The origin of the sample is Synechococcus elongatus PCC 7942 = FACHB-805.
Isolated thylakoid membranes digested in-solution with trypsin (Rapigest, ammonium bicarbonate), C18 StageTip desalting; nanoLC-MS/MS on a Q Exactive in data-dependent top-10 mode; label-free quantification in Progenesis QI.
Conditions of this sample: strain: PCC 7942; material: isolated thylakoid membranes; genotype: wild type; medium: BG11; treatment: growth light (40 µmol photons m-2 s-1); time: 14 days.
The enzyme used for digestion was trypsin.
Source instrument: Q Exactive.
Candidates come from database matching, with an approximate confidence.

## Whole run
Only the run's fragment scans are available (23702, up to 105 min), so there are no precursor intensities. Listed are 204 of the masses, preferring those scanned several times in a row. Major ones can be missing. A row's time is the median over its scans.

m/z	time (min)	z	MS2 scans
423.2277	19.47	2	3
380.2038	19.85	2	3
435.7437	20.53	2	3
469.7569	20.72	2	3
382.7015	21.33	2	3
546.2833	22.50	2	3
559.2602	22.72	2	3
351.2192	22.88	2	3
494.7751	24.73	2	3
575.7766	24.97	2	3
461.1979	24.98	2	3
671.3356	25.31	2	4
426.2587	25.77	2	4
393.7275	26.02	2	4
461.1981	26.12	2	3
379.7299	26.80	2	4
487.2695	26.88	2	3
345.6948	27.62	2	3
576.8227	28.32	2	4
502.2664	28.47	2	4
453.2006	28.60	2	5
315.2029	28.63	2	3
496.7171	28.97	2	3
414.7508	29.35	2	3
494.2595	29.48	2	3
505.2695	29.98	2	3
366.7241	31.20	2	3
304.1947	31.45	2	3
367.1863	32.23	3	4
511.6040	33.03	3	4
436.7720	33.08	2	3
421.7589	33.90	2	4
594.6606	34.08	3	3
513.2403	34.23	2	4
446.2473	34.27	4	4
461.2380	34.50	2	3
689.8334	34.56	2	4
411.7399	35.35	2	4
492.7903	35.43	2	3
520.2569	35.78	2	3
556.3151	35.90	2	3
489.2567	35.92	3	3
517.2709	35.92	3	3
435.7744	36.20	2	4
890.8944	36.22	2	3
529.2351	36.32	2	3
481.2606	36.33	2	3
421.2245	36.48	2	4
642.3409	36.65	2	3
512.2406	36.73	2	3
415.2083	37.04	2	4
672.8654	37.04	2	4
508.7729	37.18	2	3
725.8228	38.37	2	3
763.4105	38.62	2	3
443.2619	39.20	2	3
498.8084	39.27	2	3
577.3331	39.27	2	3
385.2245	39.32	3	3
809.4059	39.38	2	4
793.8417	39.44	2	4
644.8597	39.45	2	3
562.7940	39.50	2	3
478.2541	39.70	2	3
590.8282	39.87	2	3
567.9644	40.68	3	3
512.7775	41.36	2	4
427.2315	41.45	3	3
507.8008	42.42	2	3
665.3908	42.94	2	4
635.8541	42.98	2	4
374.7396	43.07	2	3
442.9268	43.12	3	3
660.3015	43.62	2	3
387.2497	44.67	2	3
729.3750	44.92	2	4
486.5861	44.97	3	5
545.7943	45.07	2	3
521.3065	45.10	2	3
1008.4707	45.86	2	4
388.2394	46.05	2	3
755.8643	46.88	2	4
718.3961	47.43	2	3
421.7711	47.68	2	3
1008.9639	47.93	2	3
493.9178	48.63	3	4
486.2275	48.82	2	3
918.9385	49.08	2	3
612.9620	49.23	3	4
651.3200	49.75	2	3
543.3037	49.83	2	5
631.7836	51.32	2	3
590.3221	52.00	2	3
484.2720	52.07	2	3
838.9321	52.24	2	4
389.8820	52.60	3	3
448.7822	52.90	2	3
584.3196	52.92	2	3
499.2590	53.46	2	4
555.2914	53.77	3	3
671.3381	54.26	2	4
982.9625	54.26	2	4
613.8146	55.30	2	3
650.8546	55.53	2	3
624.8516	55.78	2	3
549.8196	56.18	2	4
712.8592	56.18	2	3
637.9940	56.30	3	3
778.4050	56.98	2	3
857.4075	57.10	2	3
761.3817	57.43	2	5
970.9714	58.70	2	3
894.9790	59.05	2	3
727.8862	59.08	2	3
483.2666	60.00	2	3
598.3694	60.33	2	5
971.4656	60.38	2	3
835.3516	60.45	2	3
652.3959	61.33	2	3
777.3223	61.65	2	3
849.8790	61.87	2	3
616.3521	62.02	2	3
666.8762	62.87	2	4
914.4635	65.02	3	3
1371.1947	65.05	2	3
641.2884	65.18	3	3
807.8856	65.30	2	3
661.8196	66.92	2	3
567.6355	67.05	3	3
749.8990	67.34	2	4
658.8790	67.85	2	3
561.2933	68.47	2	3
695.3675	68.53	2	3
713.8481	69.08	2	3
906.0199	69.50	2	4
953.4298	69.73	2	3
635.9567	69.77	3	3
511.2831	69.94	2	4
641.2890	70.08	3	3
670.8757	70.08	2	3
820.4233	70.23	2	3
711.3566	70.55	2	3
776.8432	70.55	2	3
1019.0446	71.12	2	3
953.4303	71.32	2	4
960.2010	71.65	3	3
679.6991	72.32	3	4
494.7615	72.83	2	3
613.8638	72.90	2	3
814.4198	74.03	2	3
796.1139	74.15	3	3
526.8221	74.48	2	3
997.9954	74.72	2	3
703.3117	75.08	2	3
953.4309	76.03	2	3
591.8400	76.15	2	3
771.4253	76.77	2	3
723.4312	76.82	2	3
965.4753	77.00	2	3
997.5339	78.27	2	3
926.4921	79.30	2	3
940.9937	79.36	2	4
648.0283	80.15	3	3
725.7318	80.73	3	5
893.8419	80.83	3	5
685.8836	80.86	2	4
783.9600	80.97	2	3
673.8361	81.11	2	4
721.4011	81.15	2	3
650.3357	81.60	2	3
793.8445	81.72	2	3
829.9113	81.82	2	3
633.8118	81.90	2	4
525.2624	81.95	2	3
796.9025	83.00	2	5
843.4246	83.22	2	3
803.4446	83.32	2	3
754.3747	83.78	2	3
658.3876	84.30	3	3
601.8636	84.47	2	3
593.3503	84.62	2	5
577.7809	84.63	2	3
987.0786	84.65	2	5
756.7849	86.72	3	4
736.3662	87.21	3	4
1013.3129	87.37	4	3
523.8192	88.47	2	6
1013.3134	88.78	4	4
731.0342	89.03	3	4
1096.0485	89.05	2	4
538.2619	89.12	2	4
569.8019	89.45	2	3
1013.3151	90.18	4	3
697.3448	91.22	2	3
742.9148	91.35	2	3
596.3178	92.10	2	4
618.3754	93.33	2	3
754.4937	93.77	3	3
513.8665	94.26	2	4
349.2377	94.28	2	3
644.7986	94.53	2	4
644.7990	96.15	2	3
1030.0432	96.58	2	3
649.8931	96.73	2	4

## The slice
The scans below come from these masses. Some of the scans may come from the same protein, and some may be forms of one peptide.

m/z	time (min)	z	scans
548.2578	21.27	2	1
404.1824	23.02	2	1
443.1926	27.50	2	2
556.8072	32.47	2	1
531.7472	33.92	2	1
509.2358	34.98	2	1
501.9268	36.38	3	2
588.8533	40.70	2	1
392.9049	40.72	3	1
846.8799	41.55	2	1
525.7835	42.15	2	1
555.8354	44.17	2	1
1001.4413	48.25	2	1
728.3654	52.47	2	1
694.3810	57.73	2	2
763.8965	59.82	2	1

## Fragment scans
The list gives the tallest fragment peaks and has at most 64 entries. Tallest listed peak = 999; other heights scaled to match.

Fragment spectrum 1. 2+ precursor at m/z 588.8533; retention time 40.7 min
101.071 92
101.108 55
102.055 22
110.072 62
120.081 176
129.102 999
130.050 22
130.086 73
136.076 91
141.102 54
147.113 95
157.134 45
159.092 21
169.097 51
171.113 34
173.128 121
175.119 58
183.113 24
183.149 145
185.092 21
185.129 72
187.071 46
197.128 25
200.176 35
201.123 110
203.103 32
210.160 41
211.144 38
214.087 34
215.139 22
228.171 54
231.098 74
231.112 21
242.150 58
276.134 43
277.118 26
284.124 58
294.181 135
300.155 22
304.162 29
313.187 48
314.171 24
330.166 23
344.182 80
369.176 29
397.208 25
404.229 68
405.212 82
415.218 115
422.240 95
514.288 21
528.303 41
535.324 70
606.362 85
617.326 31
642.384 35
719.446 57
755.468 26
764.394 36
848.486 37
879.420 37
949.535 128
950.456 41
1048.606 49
Hits:
#1 KVTEIAIQFK (0.99)
Fragment assignments: immonium Q = 101.07 | a1 = 101.11 | immonium E = 102.06 | immonium F = 120.08 | y1-H2O = 129.10 | y1-NH3 = 130.09 | y1 = 147.11 | a2 = 200.18 | b2-H2O = 210.16 | b2-NH3 = 211.14 | b2 = 228.17 | y2 = 294.18 | int. AIQ = 313.19 | int. EIA = 314.17 | int. VTE = 330.17 | int. TEI = 344.18 | y3-H2O = 404.23 | y3-NH3 = 405.21 | int. TEIA = 415.22 | y3 = 422.24 | y4 = 535.32 | y5 = 606.36 | b6 = 642.38 | y6 = 719.45 | b7 = 755.47 | y7 = 848.49 | y8 = 949.54 | y9 = 1048.61

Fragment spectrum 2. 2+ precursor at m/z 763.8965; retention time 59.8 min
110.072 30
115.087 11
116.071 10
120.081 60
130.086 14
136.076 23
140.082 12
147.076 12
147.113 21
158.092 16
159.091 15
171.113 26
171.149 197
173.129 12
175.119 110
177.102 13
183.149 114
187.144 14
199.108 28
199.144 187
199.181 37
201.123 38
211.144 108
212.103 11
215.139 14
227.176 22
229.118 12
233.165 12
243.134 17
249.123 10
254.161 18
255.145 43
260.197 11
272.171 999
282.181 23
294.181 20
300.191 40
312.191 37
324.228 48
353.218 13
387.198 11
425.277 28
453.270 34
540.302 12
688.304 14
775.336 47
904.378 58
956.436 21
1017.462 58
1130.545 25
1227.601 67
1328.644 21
Hits:
#1 VVTPLLESWDDPR (0.99)
Fragment assignments: y1-NH3 = 158.09 | immonium W = 159.09 | int. TP-CO = 171.11 | a2 = 171.15 | int. VT-CO = 173.13 | y1 = 175.12 | int. PL-CO = 183.15 | int. TP = 199.11 | b2 = 199.14 | int. LL-CO = 199.18 | int. VT = 201.12 | int. PL = 211.14 | int. LE-CO = 215.14 | int. LL = 227.18 | int. LE = 243.13 | y2-H2O = 254.16 | y2-NH3 = 255.15 | y2 = 272.17 | b3-H2O = 282.18 | int. TPL-H2O = 294.18 | b3 = 300.19 | int. TPL = 312.19 | int. PLL = 324.23 | y3 = 387.20 | int. TPLL = 425.28 | int. PLLE = 453.27 | int. PLLES = 540.30 | y5 = 688.30 | y6 = 775.34 | y7 = 904.38 | y8 = 1017.46 | y9 = 1130.55 | y10 = 1227.60 | y11 = 1328.64

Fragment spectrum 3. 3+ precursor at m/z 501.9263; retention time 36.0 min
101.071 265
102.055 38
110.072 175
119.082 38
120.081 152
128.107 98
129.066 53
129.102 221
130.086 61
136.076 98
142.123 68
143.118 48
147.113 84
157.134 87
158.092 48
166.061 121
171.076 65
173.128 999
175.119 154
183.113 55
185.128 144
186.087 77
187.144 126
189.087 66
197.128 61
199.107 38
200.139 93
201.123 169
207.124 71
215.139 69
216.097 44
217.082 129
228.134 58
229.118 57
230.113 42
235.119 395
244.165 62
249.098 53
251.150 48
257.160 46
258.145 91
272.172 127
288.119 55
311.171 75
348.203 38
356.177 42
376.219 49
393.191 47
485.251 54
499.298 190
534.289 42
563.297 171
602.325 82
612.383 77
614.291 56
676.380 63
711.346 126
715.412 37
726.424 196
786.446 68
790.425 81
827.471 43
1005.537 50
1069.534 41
Hits:
#1 TVPHLM(+15.99)FQSATQK (0.90)
Fragment assignments: immonium Q = 101.07 | immonium H = 110.07 | immonium F = 120.08 | y1-H2O = 129.10 | y1-NH3 = 130.09 | y1 = 147.11 | a2 = 173.13 | b2-H2O = 183.11 | b2 = 201.12 | y2-H2O = 257.16 | y2-NH3 = 258.15 | int. PHL = 348.20 | y3 = 376.22 | y5 = 534.29 | y9-CH4SO = 1005.54 | y9 = 1069.53

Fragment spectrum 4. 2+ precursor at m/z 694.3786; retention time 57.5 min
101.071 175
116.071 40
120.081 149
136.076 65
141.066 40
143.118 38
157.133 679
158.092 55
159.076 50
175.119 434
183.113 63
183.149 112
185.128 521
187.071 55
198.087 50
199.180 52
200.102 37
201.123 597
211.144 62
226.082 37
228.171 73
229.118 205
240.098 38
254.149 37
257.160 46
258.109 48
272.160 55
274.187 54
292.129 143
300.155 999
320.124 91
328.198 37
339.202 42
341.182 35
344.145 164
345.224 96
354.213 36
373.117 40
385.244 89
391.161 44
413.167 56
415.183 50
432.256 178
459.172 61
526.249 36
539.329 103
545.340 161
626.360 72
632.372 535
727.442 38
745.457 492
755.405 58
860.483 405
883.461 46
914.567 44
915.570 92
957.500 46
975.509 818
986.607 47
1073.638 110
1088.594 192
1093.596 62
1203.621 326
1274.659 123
Hits:
#1 LADIDDLSLSAVR (0.99)
Fragment assignments: int. SA-H2O = 141.07 | a2 = 157.13 | y1-NH3 = 158.09 | int. SA = 159.08 | y1 = 175.12 | int. LS-H2O = 183.11 | b2 = 185.13 | int. AD = 187.07 | int. LS = 201.12 | int. DI = 229.12 | y2-NH3 = 257.16 | a3 = 272.16 | y2 = 274.19 | b3 = 300.16 | y3-NH3 = 328.20 | int. DID = 344.15 | y3 = 345.22 | int. ADID = 415.18 | y4 = 432.26 | int. DIDD = 459.17 | y5 = 545.34 | y6 = 632.37 | y7-H2O = 727.44 | y7 = 745.46 | y8 = 860.48 | y9-H2O = 957.50 | y9 = 975.51 | y10 = 1088.59 | y11 = 1203.62 | y12 = 1274.66

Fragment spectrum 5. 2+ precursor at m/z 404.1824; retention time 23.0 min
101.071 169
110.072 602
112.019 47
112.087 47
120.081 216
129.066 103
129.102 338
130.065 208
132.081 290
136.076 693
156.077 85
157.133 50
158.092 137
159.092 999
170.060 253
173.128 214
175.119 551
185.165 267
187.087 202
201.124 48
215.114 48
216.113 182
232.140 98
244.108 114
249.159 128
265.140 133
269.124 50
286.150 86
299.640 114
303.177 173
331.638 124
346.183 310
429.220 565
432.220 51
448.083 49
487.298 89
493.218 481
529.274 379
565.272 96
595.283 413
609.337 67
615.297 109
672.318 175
Hits:
#1 AGWM(+15.99)NGR (0.85)
#2 something else (0.15)
Fragment assignments: a2 = 101.07 | immonium R-NH3 = 112.09 | b2 = 129.07 | y1-NH3 = 158.09 | immonium W = 159.09 | y1 = 175.12 | y2-NH3 = 215.11 | y2 = 232.14 | y5-NH3^2+ = 331.64 | y3 = 346.18 | y4-CH4SO = 429.22 | y4 = 493.22 | y5-CH4SO = 615.30 | y6-CH4SO = 672.32

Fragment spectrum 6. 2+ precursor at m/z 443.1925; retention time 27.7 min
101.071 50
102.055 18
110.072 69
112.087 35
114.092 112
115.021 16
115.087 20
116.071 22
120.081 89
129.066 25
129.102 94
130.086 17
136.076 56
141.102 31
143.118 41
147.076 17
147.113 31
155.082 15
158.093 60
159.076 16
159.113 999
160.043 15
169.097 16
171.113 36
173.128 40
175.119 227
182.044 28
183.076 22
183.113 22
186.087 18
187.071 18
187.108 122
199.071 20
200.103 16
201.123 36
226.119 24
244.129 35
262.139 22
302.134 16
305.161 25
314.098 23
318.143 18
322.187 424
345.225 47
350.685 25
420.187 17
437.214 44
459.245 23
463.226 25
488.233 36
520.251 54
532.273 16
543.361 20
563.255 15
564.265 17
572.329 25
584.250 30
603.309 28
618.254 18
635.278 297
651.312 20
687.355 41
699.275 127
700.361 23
Hits:
#1 SVDM(+15.99)DFR (0.99)
Fragment assignments: immonium R-NH3 = 112.09 | immonium F = 120.08 | y1-NH3 = 158.09 | a2 = 159.11 | b2-H2O = 169.10 | y1 = 175.12 | b2 = 187.11 | b3 = 302.13 | y2-NH3 = 305.16 | y2 = 322.19 | y3-NH3 = 420.19 | y3 = 437.21 | y4-CH4SO = 520.25 | y4 = 584.25 | y5-CH4SO = 635.28 | y5 = 699.28

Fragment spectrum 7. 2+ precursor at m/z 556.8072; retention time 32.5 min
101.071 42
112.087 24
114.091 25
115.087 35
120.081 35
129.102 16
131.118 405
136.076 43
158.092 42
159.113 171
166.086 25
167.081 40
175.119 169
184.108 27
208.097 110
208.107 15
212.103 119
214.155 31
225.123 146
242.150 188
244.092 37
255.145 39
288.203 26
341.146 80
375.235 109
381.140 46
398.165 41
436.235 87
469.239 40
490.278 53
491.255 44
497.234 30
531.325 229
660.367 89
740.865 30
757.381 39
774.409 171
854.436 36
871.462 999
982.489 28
Hits:
#1 IQPNEGVSLR (0.99)
Fragment assignments: immonium Q = 101.07 | immonium R-NH3 = 112.09 | y1-NH3 = 158.09 | y1 = 175.12 | int. PN-CO = 184.11 | int. PN = 212.10 | a2 = 214.16 | b2-NH3 = 225.12 | b2 = 242.15 | int. NE = 244.09 | y2 = 288.20 | int. PNE = 341.15 | y3 = 375.24 | int. PNEG = 398.17 | y8^2+ = 436.24 | y9-H2O^2+ = 491.26 | int. PNEGV = 497.23 | y5 = 531.33 | y6 = 660.37 | y7-NH3 = 757.38 | y7 = 774.41 | y8-NH3 = 854.44 | y8 = 871.46 | y9-NH3 = 982.49

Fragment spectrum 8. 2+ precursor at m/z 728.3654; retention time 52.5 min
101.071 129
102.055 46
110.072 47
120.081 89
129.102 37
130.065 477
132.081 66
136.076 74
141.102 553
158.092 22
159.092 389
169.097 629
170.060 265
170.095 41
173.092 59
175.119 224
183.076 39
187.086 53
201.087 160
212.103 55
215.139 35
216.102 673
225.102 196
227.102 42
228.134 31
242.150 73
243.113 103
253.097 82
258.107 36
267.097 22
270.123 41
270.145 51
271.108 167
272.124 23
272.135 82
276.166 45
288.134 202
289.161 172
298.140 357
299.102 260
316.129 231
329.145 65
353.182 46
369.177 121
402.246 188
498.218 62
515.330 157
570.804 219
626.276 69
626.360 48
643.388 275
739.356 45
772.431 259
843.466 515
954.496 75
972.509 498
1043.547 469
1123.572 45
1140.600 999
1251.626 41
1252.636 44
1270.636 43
Hits:
#1 WEPAEAEQLINR (0.99)
Fragment assignments: immonium Q = 101.07 | immonium E = 102.06 | int. PA-CO = 141.10 | y1-NH3 = 158.09 | immonium W = 159.09 | int. PA = 169.10 | int. AE-CO = 173.09 | y1 = 175.12 | int. AE-H2O = 183.08 | int. AE = 201.09 | int. EP = 227.10 | int. IN = 228.13 | int. QL = 242.15 | int. EQ = 258.11 | int. AEA = 272.12 | y2-NH3 = 272.14 | a2 = 288.13 | y2 = 289.16 | int. EPA = 298.14 | b2 = 316.13 | int. AEQ = 329.15 | int. PAEA = 369.18 | y3 = 402.25 | int. PAEAE = 498.22 | y4 = 515.33 | y10^2+ = 570.80 | int. PAEAEQ = 626.28 | y5-NH3 = 626.36 | y5 = 643.39 | y6 = 772.43 | y7 = 843.47 | y8-H2O = 954.50 | y8 = 972.51 | y9 = 1043.55 | y10-NH3 = 1123.57 | y10 = 1140.60 | y11-H2O = 1251.63 | y11-H2O M+1 = 1252.64

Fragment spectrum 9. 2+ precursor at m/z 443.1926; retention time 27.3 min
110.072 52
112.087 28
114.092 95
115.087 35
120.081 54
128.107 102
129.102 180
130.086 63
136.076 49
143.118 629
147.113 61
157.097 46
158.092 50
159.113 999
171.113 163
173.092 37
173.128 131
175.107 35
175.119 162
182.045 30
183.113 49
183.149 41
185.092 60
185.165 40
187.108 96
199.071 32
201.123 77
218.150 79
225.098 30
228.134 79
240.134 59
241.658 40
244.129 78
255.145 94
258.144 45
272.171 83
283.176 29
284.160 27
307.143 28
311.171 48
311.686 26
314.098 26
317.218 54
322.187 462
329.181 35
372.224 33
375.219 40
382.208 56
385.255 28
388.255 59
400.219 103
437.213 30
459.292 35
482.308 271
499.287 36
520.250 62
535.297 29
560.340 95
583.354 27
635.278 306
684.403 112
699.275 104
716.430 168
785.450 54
The same precursor as scan 6 and at about the same time. Shared peaks include that scan's b2, y1, y2, y3 and y5.
Hits:
#1 SVDM(+15.99)DFR (0.90)
Fragment assignments: immonium R-NH3 = 112.09 | immonium F = 120.08 | y1-NH3 = 158.09 | a2 = 159.11 | y1 = 175.12 | b2 = 187.11 | y2 = 322.19 | y3 = 437.21 | y4-CH4SO = 520.25 | y5-CH4SO = 635.28 | y5 = 699.28

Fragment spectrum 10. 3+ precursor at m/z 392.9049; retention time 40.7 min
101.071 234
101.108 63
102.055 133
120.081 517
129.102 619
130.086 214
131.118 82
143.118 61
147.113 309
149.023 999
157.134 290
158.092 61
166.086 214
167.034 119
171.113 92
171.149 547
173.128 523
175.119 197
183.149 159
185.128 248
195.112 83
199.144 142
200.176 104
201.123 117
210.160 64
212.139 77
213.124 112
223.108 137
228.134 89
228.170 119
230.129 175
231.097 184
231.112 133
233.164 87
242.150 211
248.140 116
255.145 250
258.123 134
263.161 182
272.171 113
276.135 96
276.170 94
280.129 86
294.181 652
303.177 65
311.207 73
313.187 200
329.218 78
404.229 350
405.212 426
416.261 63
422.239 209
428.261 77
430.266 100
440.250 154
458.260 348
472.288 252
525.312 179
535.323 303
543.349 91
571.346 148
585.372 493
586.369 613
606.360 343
The same neutral mass as scan 1, in a different charge state and at about the same time. Shared peaks include that scan's b2, y1, y2, y3, y4 and y5.
Hits:
#1 KVTEIAIQFK (0.99)
Fragment assignments: immonium Q = 101.07 | a1 = 101.11 | immonium E = 102.06 | immonium F = 120.08 | y1-H2O = 129.10 | y1-NH3 = 130.09 | y1 = 147.11 | a2 = 200.18 | b2-H2O = 210.16 | b2 = 228.17 | y2-H2O = 276.17 | y2 = 294.18 | b3-H2O = 311.21 | int. AIQ = 313.19 | b3 = 329.22 | y3-H2O = 404.23 | y3-NH3 = 405.21 | y3 = 422.24 | a4 = 430.27 | b4-H2O = 440.25 | b4 = 458.26 | y4 = 535.32 | a5 = 543.35 | b5 = 571.35 | y5 = 606.36

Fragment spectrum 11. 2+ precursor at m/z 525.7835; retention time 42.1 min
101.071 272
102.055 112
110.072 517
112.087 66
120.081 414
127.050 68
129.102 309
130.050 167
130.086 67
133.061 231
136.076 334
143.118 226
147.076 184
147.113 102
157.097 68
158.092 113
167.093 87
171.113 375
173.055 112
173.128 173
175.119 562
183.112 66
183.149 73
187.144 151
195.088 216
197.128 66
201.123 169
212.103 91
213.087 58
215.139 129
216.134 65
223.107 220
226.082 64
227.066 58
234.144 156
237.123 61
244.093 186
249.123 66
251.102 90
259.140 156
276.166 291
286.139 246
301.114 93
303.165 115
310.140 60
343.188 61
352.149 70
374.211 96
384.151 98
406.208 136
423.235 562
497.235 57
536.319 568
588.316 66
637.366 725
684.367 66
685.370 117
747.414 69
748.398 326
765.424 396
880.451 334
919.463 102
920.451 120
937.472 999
Hits:
#1 LGDQTLFTR (0.99)
Fragment assignments: immonium Q = 101.07 | immonium R-NH3 = 112.09 | immonium F = 120.08 | a2 = 143.12 | y1-NH3 = 158.09 | b2 = 171.11 | int. GD = 173.06 | y1 = 175.12 | int. TL-CO = 187.14 | int. TL-H2O = 197.13 | int. TL = 215.14 | int. DQ = 244.09 | int. FT = 249.12 | y2-NH3 = 259.14 | y2 = 276.17 | b3 = 286.14 | int. GDQ = 301.11 | y6-H2O^2+ = 374.21 | y3-NH3 = 406.21 | y3 = 423.24 | b5-H2O = 497.24 | y4 = 536.32 | y5 = 637.37 | y6-H2O = 747.41 | y6-NH3 = 748.40 | y6 = 765.42 | y7 = 880.45 | y8-H2O = 919.46 | y8-NH3 = 920.45 | y8 = 937.47

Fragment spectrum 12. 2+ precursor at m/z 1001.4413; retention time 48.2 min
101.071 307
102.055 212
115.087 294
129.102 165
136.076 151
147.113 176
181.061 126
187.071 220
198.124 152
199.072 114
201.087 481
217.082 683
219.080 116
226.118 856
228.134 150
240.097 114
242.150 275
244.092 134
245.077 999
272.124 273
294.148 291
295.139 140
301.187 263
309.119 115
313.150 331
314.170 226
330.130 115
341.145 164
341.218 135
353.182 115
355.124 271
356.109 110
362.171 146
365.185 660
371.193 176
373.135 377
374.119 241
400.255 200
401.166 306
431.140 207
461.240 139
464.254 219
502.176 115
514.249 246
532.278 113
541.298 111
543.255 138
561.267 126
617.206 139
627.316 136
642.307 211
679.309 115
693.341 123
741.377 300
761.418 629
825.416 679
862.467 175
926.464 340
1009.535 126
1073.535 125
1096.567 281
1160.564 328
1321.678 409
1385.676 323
Hits:
#1 DEEGADPQSFTPTYVAM(+15.99)K (0.99)
Fragment assignments: immonium Q = 101.07 | immonium E = 102.06 | y1-H2O = 129.10 | immonium Y = 136.08 | y1 = 147.11 | a2 = 217.08 | int. GAD = 244.09 | b2 = 245.08 | y2 = 294.15 | int. PQS-H2O = 295.14 | y3-CH4SO = 301.19 | int. PQS = 313.15 | int. DPQ = 341.15 | b3-H2O = 356.11 | int. PTY = 362.17 | y3 = 365.19 | int. EGAD = 373.14 | b3 = 374.12 | y4-CH4SO = 400.26 | b4 = 431.14 | int. PTYV = 461.24 | y4 = 464.25 | b5 = 502.18 | int. PTYVA = 532.28 | int. PQSFT = 561.27 | b6 = 617.21 | y5 = 627.32 | int. PTYVAM(+15.99) = 679.31 | y12^2+ = 693.34 | y7-CH4SO = 761.42 | y7 = 825.42 | y8-CH4SO = 862.47 | y8 = 926.46 | y9-CH4SO = 1009.54 | y9 = 1073.54 | y10-CH4SO = 1096.57 | y10 = 1160.56 | y12-CH4SO = 1321.68 | y12 = 1385.68

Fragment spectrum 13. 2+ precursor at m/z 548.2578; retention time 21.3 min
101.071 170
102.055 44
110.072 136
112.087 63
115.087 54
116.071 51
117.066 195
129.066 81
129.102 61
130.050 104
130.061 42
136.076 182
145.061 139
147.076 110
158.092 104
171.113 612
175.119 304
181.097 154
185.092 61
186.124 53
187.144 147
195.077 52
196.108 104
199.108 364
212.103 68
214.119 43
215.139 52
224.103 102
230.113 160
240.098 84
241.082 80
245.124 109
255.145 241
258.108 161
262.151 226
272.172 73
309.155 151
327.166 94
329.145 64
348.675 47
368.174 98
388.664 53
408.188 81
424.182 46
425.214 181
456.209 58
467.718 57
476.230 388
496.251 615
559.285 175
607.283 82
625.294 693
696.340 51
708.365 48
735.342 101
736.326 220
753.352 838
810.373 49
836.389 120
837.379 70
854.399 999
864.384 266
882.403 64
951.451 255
Hits:
#1 GSPTQEAYSR (0.99)
Fragment assignments: immonium Q = 101.07 | immonium E = 102.06 | immonium R-NH3 = 112.09 | a2 = 117.07 | immonium Y = 136.08 | b2 = 145.06 | y1-NH3 = 158.09 | int. PT-CO = 171.11 | y1 = 175.12 | int. PT-H2O = 181.10 | int. SP = 185.09 | int. PT = 199.11 | int. TQ-H2O = 212.10 | a3 = 214.12 | b3-H2O = 224.10 | int. TQ = 230.11 | int. QE-H2O = 240.10 | y2-NH3 = 245.12 | int. QE = 258.11 | y2 = 262.15 | int. PTQ-H2O = 309.16 | int. PTQ = 327.17 | int. QEA = 329.15 | y6-H2O^2+ = 368.17 | y3-NH3 = 408.19 | y3 = 425.21 | int. PTQE = 456.21 | y8-NH3^2+ = 467.72 | y8^2+ = 476.23 | y4 = 496.25 | y5-H2O = 607.28 | y5 = 625.29 | y6-H2O = 735.34 | y6-NH3 = 736.33 | y6 = 753.35 | y7-H2O = 836.39 | y7-NH3 = 837.38 | y7 = 854.40 | y8 = 951.45

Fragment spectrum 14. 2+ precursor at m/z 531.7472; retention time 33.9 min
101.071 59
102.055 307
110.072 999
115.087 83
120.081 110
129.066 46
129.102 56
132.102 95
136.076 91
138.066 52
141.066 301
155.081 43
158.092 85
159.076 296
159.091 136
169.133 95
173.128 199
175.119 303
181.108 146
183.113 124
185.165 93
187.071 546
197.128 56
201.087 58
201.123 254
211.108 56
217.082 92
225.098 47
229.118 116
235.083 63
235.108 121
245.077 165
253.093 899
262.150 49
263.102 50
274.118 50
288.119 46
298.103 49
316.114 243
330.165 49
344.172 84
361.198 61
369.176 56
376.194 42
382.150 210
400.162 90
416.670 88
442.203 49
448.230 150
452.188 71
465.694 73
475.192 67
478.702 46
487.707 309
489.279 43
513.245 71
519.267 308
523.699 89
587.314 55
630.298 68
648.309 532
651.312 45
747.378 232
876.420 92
Hits:
#1 ADEVEASWR (0.99)
Fragment assignments: immonium E = 102.06 | y1-NH3 = 158.09 | a2 = 159.08 | immonium W = 159.09 | y1 = 175.12 | b2 = 187.07 | a3 = 288.12 | b3-H2O = 298.10 | b3 = 316.11 | y2-NH3 = 344.17 | y2 = 361.20 | y3 = 448.23 | y4 = 519.27 | y5-H2O = 630.30 | y5 = 648.31 | y6 = 747.38 | y7 = 876.42

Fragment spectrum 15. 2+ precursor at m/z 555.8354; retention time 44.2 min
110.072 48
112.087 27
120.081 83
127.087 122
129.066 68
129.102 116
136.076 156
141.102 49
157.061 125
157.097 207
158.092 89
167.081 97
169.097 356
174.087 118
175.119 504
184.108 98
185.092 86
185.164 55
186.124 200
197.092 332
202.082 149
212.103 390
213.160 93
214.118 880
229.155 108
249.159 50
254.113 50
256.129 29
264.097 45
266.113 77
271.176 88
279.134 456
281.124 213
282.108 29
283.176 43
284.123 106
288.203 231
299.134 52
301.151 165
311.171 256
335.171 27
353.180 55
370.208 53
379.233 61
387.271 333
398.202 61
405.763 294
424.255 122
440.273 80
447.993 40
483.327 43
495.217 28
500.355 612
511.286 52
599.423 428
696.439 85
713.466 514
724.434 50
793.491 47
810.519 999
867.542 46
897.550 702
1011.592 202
Hits:
#1 VNSPNVLVLR (0.99)
Fragment assignments: immonium R-NH3 = 112.09 | int. SP-CO = 157.10 | y1-NH3 = 158.09 | int. SP-H2O = 167.08 | int. NS-CO = 174.09 | y1 = 175.12 | int. PN-CO = 184.11 | int. SP = 185.09 | int. VL-CO = 185.16 | a2 = 186.12 | b2-NH3 = 197.09 | int. NS = 202.08 | int. PN = 212.10 | int. VL = 213.16 | b2 = 214.12 | y2-NH3 = 271.18 | int. NSP-H2O = 281.12 | b3-NH3 = 284.12 | y2 = 288.20 | int. NSP = 299.13 | b3 = 301.15 | int. PNV = 311.17 | a4 = 370.21 | y3 = 387.27 | b4 = 398.20 | y7^2+ = 405.76 | int. PNVL = 424.26 | y8-H2O^2+ = 440.27 | y4-NH3 = 483.33 | b5-NH3 = 495.22 | y4 = 500.36 | y5 = 599.42 | y6-NH3 = 696.44 | y6 = 713.47 | y7-NH3 = 793.49 | y7 = 810.52 | y8 = 897.55 | y9 = 1011.59

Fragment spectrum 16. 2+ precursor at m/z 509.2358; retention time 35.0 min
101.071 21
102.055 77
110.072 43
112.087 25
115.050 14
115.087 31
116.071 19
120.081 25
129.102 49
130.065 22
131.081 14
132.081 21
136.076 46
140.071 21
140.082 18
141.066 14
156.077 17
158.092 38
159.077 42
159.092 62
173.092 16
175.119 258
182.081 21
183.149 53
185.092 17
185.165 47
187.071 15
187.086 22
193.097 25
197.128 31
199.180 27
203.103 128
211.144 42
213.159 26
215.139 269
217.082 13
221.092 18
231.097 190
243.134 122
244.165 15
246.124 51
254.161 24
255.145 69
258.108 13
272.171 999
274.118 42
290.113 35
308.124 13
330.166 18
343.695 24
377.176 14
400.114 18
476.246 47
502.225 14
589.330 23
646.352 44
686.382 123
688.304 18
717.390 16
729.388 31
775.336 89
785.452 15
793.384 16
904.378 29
Relative to scan 2, the neutral mass is about 509.32 Da lighter. The peaks in common include scan 2's y1, y2, y5, y6 and y7.
Hits:
#1 LESWDDPR (0.99)
Fragment assignments: immonium E = 102.06 | immonium R-NH3 = 112.09 | y1-NH3 = 158.09 | immonium W = 159.09 | y1 = 175.12 | a2 = 215.14 | int. ES = 217.08 | b2 = 243.13 | int. SW-CO = 246.12 | y2-H2O = 254.16 | y2-NH3 = 255.15 | y2 = 272.17 | int. SW = 274.12 | b3 = 330.17 | y4 = 502.23 | y5 = 688.30 | y6 = 775.34 | y7 = 904.38

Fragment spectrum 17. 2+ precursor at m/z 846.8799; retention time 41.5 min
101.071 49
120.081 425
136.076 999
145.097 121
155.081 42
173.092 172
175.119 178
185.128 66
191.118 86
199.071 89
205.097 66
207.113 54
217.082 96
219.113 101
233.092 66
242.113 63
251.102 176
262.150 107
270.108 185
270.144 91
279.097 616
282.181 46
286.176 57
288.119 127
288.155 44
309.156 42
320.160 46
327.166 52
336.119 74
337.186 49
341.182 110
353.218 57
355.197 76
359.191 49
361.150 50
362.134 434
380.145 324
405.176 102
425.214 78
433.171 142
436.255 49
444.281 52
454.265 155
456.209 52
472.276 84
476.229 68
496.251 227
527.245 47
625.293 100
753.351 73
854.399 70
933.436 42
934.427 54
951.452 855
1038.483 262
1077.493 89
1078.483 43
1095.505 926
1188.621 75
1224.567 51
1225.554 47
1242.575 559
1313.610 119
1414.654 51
Relative to scan 13, this peptide measures about 597.24 Da heavier. The peaks in common include scan 13's y2, y3, y4, y5, y6, y7, y8 and y8^2+.
Hits:
#1 YDTAFGSPTQEAYSR (0.99)
Fragment assignments: immonium Q = 101.07 | immonium F = 120.08 | immonium Y = 136.08 | int. TA-CO = 145.10 | int. TA-H2O = 155.08 | int. TA = 173.09 | y1 = 175.12 | int. AF-CO = 191.12 | int. DT-H2O = 199.07 | int. FG = 205.10 | int. DT = 217.08 | int. AF = 219.11 | int. GSP = 242.11 | a2 = 251.10 | y2 = 262.15 | int. DTA-H2O = 270.11 | b2 = 279.10 | int. DTA = 288.12 | int. PTQ-H2O = 309.16 | int. TAF = 320.16 | int. PTQ = 327.17 | b3-H2O = 362.13 | b3 = 380.15 | y3 = 425.21 | b4-H2O = 433.17 | int. PTQE = 456.21 | y8^2+ = 476.23 | y4 = 496.25 | int. PTQEA = 527.25 | y5 = 625.29 | y6 = 753.35 | y7 = 854.40 | y8-H2O = 933.44 | y8-NH3 = 934.43 | y8 = 951.45 | y9 = 1038.48 | y10-H2O = 1077.49 | y10-NH3 = 1078.48 | y10 = 1095.51 | y11-H2O = 1224.57 | y11-NH3 = 1225.55 | y11 = 1242.58 | y12 = 1313.61 | y13 = 1414.65

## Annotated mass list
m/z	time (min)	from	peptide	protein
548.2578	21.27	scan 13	GSPTQEAYSR	zwf
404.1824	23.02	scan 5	AGWM(+15.99)NGR	zwf
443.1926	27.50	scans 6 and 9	SVDM(+15.99)DFR	zwf
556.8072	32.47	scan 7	IQPNEGVSLR	zwf
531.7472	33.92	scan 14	ADEVEASWR	zwf
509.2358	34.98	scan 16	LESWDDPR	zwf
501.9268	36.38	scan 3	TVPHLM(+15.99)FQSATQK	zwf
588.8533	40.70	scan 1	KVTEIAIQFK	zwf
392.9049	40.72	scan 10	KVTEIAIQFK	zwf
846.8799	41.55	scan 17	YDTAFGSPTQEAYSR	zwf
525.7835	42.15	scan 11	LGDQTLFTR	zwf
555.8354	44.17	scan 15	VNSPNVLVLR	zwf
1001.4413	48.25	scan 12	DEEGADPQSFTPTYVAM(+15.99)K	zwf
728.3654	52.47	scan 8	WEPAEAEQLINR	zwf
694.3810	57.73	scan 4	LADIDDLSLSAVR	zwf
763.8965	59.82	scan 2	VVTPLLESWDDPR	zwf

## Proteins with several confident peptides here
- Scans 1, 2, 3, 4, 5, 6, 7, 8, 9, 10, 11, 12, 13, 14, 15, 16 and 17: 15 peptides of Glucose-6-phosphate 1-dehydrogenase (zwf, P29686). These scans cover residues 294-306, 311-317, 324-341, 365-407, 421-442, 449-479 and 492-503 of its 511 residues.